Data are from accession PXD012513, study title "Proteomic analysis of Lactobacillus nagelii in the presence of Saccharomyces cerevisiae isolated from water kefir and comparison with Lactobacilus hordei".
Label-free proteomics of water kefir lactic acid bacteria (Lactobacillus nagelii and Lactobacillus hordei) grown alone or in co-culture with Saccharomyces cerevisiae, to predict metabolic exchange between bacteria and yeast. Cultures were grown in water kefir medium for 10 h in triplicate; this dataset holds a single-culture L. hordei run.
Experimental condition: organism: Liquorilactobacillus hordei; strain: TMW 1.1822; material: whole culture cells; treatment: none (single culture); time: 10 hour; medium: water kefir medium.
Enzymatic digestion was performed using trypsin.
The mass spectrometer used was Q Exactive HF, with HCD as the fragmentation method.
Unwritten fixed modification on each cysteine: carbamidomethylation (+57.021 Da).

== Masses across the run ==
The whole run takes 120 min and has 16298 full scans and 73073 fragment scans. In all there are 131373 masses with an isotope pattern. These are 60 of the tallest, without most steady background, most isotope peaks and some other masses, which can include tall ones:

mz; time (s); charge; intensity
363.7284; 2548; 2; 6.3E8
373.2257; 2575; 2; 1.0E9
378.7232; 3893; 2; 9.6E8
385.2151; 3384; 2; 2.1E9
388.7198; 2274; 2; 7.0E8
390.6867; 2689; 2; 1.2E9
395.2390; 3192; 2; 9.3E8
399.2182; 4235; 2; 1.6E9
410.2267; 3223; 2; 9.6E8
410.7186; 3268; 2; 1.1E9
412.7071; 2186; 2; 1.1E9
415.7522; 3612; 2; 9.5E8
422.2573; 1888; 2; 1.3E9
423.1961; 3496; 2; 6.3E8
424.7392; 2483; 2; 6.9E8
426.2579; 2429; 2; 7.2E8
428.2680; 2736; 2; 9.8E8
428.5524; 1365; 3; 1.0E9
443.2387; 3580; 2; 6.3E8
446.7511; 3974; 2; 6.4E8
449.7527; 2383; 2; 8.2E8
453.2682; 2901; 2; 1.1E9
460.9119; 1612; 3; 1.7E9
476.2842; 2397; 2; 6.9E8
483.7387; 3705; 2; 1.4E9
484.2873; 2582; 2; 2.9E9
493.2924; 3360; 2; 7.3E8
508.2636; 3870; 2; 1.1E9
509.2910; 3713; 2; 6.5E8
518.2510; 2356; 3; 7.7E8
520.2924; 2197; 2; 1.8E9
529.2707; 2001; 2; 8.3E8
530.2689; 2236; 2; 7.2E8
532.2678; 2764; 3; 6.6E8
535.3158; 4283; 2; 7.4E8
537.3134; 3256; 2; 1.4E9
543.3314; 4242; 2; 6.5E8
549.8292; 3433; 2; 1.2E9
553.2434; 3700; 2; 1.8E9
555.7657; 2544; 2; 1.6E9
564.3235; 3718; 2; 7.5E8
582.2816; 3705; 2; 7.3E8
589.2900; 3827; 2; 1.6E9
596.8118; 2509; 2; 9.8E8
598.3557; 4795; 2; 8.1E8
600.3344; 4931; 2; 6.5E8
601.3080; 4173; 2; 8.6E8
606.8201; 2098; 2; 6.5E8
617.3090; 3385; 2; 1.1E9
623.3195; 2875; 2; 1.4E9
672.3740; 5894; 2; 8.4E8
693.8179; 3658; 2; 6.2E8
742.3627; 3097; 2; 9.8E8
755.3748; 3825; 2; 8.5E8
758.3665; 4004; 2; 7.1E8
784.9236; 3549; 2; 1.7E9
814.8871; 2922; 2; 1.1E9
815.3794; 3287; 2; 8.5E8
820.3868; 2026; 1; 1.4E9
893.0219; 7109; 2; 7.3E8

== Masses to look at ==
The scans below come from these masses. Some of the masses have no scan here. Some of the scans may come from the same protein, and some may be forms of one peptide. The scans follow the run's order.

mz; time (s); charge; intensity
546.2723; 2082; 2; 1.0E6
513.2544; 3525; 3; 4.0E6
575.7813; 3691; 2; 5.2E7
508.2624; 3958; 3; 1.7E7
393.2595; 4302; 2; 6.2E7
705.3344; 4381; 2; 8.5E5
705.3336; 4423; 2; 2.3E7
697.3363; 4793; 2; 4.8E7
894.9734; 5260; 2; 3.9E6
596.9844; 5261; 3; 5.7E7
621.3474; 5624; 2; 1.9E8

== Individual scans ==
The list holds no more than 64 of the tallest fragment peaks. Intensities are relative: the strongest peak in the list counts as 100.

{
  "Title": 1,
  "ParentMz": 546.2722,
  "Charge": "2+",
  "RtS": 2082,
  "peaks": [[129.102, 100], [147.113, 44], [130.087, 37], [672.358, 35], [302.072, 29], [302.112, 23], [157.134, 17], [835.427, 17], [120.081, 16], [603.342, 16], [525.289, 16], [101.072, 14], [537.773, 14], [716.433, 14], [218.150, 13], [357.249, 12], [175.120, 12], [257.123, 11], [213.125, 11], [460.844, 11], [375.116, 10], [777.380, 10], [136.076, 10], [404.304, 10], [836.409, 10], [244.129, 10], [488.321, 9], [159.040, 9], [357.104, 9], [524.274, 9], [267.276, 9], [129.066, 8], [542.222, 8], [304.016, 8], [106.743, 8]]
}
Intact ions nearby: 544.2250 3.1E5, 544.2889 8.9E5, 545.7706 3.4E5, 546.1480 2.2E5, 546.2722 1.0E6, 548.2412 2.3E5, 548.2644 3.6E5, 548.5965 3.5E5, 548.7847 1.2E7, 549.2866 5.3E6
Fragment matches: {"175.120": "y1", "525.289": "y4", "672.358": "y5", "835.427": "y6", "129.066": "b2", "257.123": "b3", "101.072": "a2", "120.081": "Imm-F", "136.076": "Imm-Y"}
Matches:
* AGQYFVNHR, probability 98%
Source protein: Small ribosomal subunit protein uS2 (rpsB, A0A3Q8CAP0, Liquorilactobacillus hordei)

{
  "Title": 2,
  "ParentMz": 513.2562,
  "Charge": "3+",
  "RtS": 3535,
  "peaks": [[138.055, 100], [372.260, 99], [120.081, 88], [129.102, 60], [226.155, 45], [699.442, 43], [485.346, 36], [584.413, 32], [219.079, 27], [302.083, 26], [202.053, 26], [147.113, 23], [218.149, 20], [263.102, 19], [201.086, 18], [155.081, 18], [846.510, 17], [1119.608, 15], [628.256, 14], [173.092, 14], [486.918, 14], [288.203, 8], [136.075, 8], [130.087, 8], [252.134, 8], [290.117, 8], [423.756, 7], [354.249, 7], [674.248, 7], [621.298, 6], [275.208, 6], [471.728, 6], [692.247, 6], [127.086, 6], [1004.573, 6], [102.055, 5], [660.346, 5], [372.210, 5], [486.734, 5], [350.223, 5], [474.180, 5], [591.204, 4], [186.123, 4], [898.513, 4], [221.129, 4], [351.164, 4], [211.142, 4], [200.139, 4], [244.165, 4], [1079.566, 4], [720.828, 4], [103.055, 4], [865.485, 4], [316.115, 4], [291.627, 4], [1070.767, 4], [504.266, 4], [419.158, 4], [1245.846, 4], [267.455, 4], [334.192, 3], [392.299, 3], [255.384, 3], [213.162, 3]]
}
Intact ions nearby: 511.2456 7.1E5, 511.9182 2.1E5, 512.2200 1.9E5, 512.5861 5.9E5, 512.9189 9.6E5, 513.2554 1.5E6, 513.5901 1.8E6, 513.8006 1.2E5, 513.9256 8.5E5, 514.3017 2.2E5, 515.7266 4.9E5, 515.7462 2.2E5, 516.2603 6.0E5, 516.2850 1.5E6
Fragment matches: {"147.113": "y1", "275.208": "y2", "372.260": "y3", "485.346": "y4", "584.413": "y5", "699.442": "y6", "350.223": "y6^2", "846.510": "y7", "423.756": "y7^2", "1004.573": "y9", "1119.608": "y10", "660.346": "y12^2", "219.079": "b2", "290.117": "b3", "419.158": "b4", "591.204": "b6", "692.247": "b7", "129.102": "y1-H2O", "130.087": "y1-NH3", "354.249": "y3-H2O", "155.081": "b2-CH4SO", "628.256": "b7-CH4SO", "674.248": "b7-H2O", "173.092": "int. AE-CO", "201.086": "int. AE", "211.142": "int. LP", "226.155": "int. PK", "263.102": "int. FD", "316.115": "int. AED", "102.055": "Imm-E", "120.081": "Imm-F"}
Matches:
* AM[Oxidation]AEDGTFDVLPKK, probability 99%
Source protein: Small ribosomal subunit protein uS2 (rpsB, A0A3Q8CAP0, Liquorilactobacillus hordei)

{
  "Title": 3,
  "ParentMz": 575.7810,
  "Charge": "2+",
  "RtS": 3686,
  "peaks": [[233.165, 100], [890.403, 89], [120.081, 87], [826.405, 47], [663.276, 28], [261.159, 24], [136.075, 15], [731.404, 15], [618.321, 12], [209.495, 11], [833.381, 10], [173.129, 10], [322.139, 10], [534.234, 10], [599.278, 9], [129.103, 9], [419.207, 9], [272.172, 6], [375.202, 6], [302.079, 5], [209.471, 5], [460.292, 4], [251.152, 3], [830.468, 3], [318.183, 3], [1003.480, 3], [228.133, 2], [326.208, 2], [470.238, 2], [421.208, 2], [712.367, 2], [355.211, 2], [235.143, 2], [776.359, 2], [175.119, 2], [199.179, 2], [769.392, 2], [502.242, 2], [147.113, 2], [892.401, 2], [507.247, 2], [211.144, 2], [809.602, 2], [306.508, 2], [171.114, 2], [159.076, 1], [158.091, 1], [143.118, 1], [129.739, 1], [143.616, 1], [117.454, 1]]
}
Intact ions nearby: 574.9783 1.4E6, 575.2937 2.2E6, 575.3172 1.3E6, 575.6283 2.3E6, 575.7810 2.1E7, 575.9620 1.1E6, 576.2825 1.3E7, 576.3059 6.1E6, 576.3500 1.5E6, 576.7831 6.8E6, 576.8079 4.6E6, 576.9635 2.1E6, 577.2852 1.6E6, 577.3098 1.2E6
Fragment matches: {"175.119": "y1", "272.172": "y2", "419.207": "y3", "534.234": "y4", "663.276": "y5", "776.359": "y6", "833.381": "y7", "890.403": "y8", "1003.480": "y9", "502.242": "y9^2", "261.159": "b2", "318.183": "b3", "375.202": "b4", "158.091": "y1-NH3", "355.211": "y3-CH4SO", "470.238": "y4-CH4SO", "599.278": "y5-CH4SO", "826.405": "y8-CH4SO", "233.165": "a2", "143.118": "int. LG-CO", "171.114": "int. LG", "228.133": "int. LGG", "120.081": "Imm-F"}
Matches:
* FLGGIEDM[Oxidation]PR, probability 99%
Source protein: Small ribosomal subunit protein uS2 (rpsB, A0A3Q8CAP0, Liquorilactobacillus hordei)
Probably mixed in: SAYVIGESGLR (2+, m/z 576.31): b2 159.076, b3 322.139, b4 421.208, y6 618.321, y7 731.404, y8 830.468

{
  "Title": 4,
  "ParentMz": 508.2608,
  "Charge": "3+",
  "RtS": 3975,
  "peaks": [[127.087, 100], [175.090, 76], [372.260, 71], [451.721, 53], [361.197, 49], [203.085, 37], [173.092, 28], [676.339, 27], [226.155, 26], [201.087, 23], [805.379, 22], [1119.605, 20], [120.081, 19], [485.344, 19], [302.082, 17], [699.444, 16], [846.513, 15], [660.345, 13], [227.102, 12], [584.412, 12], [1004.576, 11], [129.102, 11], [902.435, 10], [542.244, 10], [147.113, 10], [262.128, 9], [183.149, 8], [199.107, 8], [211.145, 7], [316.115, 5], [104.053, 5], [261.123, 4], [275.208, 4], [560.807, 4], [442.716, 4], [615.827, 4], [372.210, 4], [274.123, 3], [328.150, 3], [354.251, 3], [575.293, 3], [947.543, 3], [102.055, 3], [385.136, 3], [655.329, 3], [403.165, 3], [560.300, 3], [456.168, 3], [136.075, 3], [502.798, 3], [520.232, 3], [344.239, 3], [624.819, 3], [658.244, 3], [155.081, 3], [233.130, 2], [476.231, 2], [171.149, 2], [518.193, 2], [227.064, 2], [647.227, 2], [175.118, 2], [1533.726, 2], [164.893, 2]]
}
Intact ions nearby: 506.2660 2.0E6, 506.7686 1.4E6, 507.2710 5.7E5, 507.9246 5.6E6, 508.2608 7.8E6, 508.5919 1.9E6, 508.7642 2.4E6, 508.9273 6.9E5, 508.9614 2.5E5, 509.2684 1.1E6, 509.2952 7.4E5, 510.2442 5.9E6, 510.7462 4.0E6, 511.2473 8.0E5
Fragment matches: {"147.113": "y1", "275.208": "y2", "372.260": "y3", "485.344": "y4", "584.412": "y5", "699.444": "y6", "846.513": "y7", "947.543": "y8", "1004.576": "y9", "502.798": "y9^2", "1119.605": "y10", "560.300": "y10^2", "624.819": "y11^2", "660.345": "y12^2", "203.085": "b2", "274.123": "b3", "403.165": "b4", "518.193": "b5", "129.102": "y1-H2O", "354.251": "y3-H2O", "615.827": "y11-H2O^2", "658.244": "b7-H2O", "175.090": "a2", "173.092": "int. AE-CO", "183.149": "int. LP-CO", "201.087": "int. AE", "211.145": "int. LP", "226.155": "int. PK", "316.115": "int. AED", "102.055": "Imm-E", "104.053": "Imm-M", "120.081": "Imm-F", "560.807": "y10^2 iso1"}
Matches:
* AMAEDGTFDVLPKK with an M+1 precursor, probability 99%
Source protein: Small ribosomal subunit protein uS2 (rpsB, A0A3Q8CAP0, Liquorilactobacillus hordei)

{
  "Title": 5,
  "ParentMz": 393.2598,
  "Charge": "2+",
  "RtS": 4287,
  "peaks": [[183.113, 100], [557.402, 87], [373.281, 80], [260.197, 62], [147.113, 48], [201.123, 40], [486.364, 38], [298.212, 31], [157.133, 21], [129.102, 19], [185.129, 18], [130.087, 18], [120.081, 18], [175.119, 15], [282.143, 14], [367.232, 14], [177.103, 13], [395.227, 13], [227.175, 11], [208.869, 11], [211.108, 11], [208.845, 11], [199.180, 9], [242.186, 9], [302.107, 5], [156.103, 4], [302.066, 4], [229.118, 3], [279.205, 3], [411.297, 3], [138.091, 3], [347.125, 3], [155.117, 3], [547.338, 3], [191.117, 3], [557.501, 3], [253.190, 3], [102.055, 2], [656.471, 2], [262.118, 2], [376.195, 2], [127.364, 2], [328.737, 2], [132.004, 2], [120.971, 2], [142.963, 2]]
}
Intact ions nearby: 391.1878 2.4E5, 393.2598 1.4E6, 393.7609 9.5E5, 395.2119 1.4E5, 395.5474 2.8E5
Fragment matches: {"147.113": "y1", "260.197": "y2", "373.281": "y3", "486.364": "y4", "557.402": "y5", "279.205": "y5^2", "656.471": "y6", "328.737": "y6^2", "229.118": "b2", "129.102": "y1-H2O", "130.087": "y1-NH3", "242.186": "y2-H2O", "211.108": "b2-H2O", "282.143": "b3-H2O", "395.227": "b4-H2O", "102.055": "a1", "201.123": "a2", "157.133": "int. AL-CO", "185.129": "int. AL", "199.180": "int. LL-CO", "227.175": "int. LL", "298.212": "int. ALL", "411.297": "int. ALLL"}
Matches:
* EVALLLK, probability 65%
* EVALLIK, probability 35%
Source protein: Small ribosomal subunit protein uS2 (rpsB, A0A3Q8CAP0, Liquorilactobacillus hordei)

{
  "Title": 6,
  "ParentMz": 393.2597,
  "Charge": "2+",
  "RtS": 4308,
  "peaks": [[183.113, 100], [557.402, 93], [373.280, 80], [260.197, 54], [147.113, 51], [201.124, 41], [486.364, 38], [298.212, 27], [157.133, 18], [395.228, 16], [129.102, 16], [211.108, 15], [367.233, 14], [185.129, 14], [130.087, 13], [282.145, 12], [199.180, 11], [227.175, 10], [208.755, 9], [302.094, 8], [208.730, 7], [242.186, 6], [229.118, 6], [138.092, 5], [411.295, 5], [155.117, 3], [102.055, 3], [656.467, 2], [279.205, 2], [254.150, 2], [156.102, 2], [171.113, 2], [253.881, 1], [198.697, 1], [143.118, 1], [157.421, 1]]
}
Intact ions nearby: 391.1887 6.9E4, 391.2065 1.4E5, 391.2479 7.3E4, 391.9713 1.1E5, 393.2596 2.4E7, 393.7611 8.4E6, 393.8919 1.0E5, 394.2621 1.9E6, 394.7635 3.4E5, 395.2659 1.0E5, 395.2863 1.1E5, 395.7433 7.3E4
Fragment matches: {"147.113": "y1", "260.197": "y2", "373.280": "y3", "486.364": "y4", "557.402": "y5", "279.205": "y5^2", "656.467": "y6", "229.118": "b2", "129.102": "y1-H2O", "130.087": "y1-NH3", "242.186": "y2-H2O", "211.108": "b2-H2O", "282.145": "b3-H2O", "395.228": "b4-H2O", "102.055": "a1", "201.124": "a2", "143.118": "int. VA-CO", "157.133": "int. AL-CO", "171.113": "int. VA", "185.129": "int. AL", "199.180": "int. LL-CO", "227.175": "int. LL", "298.212": "int. ALL", "411.295": "int. ALLL"}
Matches:
* EVALLLK, probability 65%
* EVALLIK, probability 35%
Source protein: Small ribosomal subunit protein uS2 (rpsB, A0A3Q8CAP0, Liquorilactobacillus hordei)

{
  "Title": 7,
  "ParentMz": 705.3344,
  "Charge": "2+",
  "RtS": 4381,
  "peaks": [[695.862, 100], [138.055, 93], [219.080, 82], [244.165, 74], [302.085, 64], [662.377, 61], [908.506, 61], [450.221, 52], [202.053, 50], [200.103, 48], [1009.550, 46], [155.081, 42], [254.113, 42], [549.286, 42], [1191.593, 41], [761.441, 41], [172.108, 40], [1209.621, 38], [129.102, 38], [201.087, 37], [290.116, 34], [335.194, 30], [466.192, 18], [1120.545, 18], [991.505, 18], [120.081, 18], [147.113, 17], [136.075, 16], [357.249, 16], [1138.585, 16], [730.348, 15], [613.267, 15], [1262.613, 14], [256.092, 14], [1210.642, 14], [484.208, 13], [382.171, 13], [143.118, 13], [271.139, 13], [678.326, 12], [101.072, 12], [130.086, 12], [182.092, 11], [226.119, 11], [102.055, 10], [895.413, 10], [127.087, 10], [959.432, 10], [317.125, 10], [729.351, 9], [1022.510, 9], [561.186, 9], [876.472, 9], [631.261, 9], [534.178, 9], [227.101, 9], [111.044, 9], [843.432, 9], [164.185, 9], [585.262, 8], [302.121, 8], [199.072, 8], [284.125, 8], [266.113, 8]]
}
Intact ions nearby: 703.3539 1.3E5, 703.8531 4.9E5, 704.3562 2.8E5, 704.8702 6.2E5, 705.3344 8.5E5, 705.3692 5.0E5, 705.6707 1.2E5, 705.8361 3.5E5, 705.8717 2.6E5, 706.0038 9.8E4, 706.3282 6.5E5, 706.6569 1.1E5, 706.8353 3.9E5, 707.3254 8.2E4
Against scan 2, the neutral mass is about 128.09 Da lighter. Recurring here: that scan's b2, b3 and y1. Moved by the same mass: that scan's y3 to 244.165 (y2 here), y4 to 357.249 (y3 here), y9 to 876.472 (y8 here), y10 to 991.505 (y9 here).
Fragment matches: {"147.113": "y1", "244.165": "y2", "357.249": "y3", "876.472": "y8", "991.505": "y9", "1120.545": "y10", "1191.593": "y11", "219.080": "b2", "290.116": "b3", "129.102": "y1-H2O", "130.086": "y1-NH3", "155.081": "b2-CH4SO", "226.119": "b3-CH4SO", "102.055": "Imm-E", "120.081": "Imm-F"}
Matches:
* AM[Oxidation]AEDGTFDVLPK, probability 99%
Source protein: Small ribosomal subunit protein uS2 (rpsB, A0A3Q8CAP0, Liquorilactobacillus hordei)
Probably mixed in: QAAETFVLVDSTK (2+, m/z 704.87): b2 200.103, b3 271.139, y3 335.194, y4 450.221, y5 549.286, y7 761.441, y8 908.506, y9 1009.550

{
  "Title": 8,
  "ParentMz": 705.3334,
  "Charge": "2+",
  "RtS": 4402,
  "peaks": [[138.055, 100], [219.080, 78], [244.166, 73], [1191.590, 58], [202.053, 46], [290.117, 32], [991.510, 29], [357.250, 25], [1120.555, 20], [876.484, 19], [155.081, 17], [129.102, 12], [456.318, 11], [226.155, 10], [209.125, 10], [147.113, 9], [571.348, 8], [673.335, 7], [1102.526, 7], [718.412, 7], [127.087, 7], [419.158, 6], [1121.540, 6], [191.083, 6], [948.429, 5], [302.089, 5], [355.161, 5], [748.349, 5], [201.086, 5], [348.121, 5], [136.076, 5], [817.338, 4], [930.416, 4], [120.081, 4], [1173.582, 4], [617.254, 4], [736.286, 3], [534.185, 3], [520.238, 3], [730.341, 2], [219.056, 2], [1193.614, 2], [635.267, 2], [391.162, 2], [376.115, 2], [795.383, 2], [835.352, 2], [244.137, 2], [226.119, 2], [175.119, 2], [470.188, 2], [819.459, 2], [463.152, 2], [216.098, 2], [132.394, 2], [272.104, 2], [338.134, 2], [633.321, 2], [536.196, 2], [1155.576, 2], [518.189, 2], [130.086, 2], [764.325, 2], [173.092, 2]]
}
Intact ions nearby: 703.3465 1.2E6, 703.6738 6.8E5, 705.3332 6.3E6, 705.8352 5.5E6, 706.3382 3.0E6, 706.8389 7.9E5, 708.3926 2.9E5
Same precursor as scan 7 and at about the same time. Recurring here: scan 7's b3, y1, y2, y3, y8, y9, y10 and y11.
Fragment matches: {"147.113": "y1", "244.166": "y2", "357.250": "y3", "456.318": "y4", "571.348": "y5", "718.412": "y6", "819.459": "y7", "876.484": "y8", "991.510": "y9", "1120.555": "y10", "1191.590": "y11", "219.080": "b2", "290.117": "b3", "419.158": "b4", "534.185": "b5", "129.102": "y1-H2O", "130.086": "y1-NH3", "226.155": "y2-H2O", "1173.582": "y11-H2O", "155.081": "b2-CH4SO", "226.119": "b3-CH4SO", "272.104": "b3-H2O", "355.161": "b4-CH4SO", "470.188": "b5-CH4SO", "191.083": "a2", "391.162": "a4", "673.335": "precursor-CH4SO^2", "173.092": "int. AE-CO", "201.086": "int. AE", "348.121": "int. M[Oxidation]AE", "463.152": "int. M[Oxidation]AED", "120.081": "Imm-F"}
Matches:
* AM[Oxidation]AEDGTFDVLPK, probability 99%
Source protein: Small ribosomal subunit protein uS2 (rpsB, A0A3Q8CAP0, Liquorilactobacillus hordei)

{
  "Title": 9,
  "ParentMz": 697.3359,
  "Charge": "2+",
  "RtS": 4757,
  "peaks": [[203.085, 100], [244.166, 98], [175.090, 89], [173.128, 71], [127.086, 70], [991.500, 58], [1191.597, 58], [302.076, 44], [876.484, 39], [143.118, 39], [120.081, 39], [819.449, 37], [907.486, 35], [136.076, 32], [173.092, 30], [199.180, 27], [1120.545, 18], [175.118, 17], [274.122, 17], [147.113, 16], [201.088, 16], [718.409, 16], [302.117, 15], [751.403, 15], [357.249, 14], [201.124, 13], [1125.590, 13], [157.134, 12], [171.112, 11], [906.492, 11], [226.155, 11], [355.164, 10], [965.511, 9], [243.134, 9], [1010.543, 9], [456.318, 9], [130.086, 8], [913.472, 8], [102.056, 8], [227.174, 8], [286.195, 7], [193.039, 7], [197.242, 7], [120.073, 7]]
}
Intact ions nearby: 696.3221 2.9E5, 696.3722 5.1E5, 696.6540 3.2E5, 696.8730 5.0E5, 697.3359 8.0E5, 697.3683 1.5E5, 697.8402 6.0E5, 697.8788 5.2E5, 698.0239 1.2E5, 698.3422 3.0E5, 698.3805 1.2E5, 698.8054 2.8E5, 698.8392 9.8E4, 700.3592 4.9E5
Relative to scan 8, the neutral mass is about 15.99 Da lighter. Shared peaks include that scan's y3, y4, y6, y7, y8, y9, y10 and y11. Shifted by that mass: that scan's b2 to 203.085, b3 to 274.122.
Fragment matches: {"147.113": "y1", "244.166": "y2", "357.249": "y3", "456.318": "y4", "718.409": "y6", "819.449": "y7", "876.484": "y8", "991.500": "y9", "1120.545": "y10", "1191.597": "y11", "203.085": "b2", "274.122": "b3", "130.086": "y1-NH3", "226.155": "y2-H2O", "175.090": "a2", "173.092": "int. AE-CO", "201.088": "int. AE", "102.056": "Imm-E", "120.081": "Imm-F"}
Matches:
* AMAEDGTFDVLPK, probability 99%
Source protein: Small ribosomal subunit protein uS2 (rpsB, A0A3Q8CAP0, Liquorilactobacillus hordei)

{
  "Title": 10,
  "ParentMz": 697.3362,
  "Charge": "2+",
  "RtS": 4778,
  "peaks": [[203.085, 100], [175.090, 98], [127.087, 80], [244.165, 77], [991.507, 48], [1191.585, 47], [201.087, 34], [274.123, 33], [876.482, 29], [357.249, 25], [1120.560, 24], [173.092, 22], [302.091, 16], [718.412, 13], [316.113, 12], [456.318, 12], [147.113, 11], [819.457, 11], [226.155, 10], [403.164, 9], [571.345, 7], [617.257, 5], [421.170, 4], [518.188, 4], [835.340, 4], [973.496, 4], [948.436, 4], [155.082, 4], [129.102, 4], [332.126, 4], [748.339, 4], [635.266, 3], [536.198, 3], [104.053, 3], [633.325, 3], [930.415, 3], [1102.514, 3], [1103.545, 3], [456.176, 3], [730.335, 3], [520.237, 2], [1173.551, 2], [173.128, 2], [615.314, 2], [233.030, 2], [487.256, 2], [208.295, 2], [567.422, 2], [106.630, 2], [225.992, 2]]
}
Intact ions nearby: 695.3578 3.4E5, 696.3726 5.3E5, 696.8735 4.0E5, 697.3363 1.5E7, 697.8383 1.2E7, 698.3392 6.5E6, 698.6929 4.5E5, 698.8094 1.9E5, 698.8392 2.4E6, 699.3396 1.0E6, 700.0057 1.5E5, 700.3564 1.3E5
Same precursor as scan 9 and at about the same time. Recurring here: scan 9's y3, y4, y6, y7, y8, y9, y10 and y11.
Fragment matches: {"147.113": "y1", "244.165": "y2", "357.249": "y3", "456.318": "y4", "571.345": "y5", "718.412": "y6", "819.457": "y7", "876.482": "y8", "991.507": "y9", "1120.560": "y10", "1191.585": "y11", "203.085": "b2", "274.123": "b3", "403.164": "b4", "518.188": "b5", "129.102": "y1-H2O", "226.155": "y2-H2O", "973.496": "y9-H2O", "487.256": "y9-H2O^2", "175.090": "a2", "173.092": "int. AE-CO", "201.087": "int. AE", "316.113": "int. AED", "332.126": "int. MAE", "421.170": "int. DGTF", "104.053": "Imm-M"}
Matches:
* AMAEDGTFDVLPK, probability 99%
Source protein: Small ribosomal subunit protein uS2 (rpsB, A0A3Q8CAP0, Liquorilactobacillus hordei)

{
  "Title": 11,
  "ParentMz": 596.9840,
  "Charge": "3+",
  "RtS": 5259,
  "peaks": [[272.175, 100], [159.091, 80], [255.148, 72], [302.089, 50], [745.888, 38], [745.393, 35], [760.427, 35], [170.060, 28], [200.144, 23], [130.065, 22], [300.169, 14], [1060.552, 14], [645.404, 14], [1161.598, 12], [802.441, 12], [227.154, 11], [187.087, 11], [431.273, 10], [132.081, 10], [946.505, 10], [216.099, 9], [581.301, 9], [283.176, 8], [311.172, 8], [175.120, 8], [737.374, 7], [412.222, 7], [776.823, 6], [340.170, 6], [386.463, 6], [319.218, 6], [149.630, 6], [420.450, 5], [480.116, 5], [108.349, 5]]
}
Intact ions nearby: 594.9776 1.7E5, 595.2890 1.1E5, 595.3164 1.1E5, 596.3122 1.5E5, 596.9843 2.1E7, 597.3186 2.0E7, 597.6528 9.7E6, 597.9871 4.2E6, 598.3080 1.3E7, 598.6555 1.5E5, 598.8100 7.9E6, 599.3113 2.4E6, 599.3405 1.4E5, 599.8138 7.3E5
Fragment matches: {"175.120": "y1", "431.273": "y3", "645.404": "y5", "760.427": "y6", "946.505": "y7", "1060.552": "y8", "1161.598": "y9", "581.301": "y9^2", "745.393": "y13^2", "300.169": "b2", "272.175": "a2", "216.099": "int. TN", "159.091": "Imm-W", "745.888": "y13^2 iso1"}
Matches:
* WLGGTLTNWDTIQKR, probability 99%
Source protein: Small ribosomal subunit protein uS2 (rpsB, A0A3Q8CAP0, Liquorilactobacillus hordei)

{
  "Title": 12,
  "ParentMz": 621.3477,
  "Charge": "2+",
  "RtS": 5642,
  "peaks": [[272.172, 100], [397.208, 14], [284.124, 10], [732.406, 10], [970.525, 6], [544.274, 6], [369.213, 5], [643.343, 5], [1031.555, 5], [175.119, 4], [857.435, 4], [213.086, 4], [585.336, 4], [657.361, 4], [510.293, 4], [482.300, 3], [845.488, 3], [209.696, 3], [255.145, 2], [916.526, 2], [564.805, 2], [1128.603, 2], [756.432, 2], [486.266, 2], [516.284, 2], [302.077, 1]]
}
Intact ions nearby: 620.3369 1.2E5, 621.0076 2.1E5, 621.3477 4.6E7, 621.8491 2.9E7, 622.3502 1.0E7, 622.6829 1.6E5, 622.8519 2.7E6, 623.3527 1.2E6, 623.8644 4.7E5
Fragment matches: {"175.119": "y1", "272.172": "y2", "486.266": "y4", "585.336": "y5", "732.406": "y6", "845.488": "y7", "916.526": "y8", "1031.555": "y9", "516.284": "y9^2", "1128.603": "y10", "564.805": "y10^2", "397.208": "b4", "510.293": "b5", "657.361": "b6", "756.432": "b7", "970.525": "b9", "255.145": "y2-NH3", "369.213": "a4", "482.300": "a5", "213.086": "int. PD", "284.124": "int. PDA", "544.274": "int. PDALF", "643.343": "int. PDALFV"}
Matches:
* IPDALFVVDPR, probability 99%
Source protein: Small ribosomal subunit protein uS2 (rpsB, A0A3Q8CAP0, Liquorilactobacillus hordei)

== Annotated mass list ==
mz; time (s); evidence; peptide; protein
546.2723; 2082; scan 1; AGQYFVNHR; rpsB
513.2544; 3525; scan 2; AM[Oxidation]AEDGTFDVLPKK; rpsB
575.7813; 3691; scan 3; FLGGIEDM[Oxidation]PR; rpsB
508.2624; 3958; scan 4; AMAEDGTFDVLPKK with an M+1 precursor; rpsB
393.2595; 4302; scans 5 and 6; EVALLLK (I or L uncertain); rpsB
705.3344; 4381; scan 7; AM[Oxidation]AEDGTFDVLPK; rpsB
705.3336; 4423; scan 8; AM[Oxidation]AEDGTFDVLPK; rpsB
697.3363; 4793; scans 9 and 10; AMAEDGTFDVLPK; rpsB
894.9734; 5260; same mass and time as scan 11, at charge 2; WLGGTLTNWDTIQKR; rpsB
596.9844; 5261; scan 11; WLGGTLTNWDTIQKR; rpsB
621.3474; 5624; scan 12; IPDALFVVDPR; rpsB

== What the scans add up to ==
- Scans 1, 2, 3, 4, 5, 6, 7, 8, 9, 10, 11 and 12: 7 peptides of Small ribosomal subunit protein uS2 (rpsB, A0A3Q8CAP0, Liquorilactobacillus hordei). These scans cover residues 87-110, 119-139 and 147-167 of its 264 residues.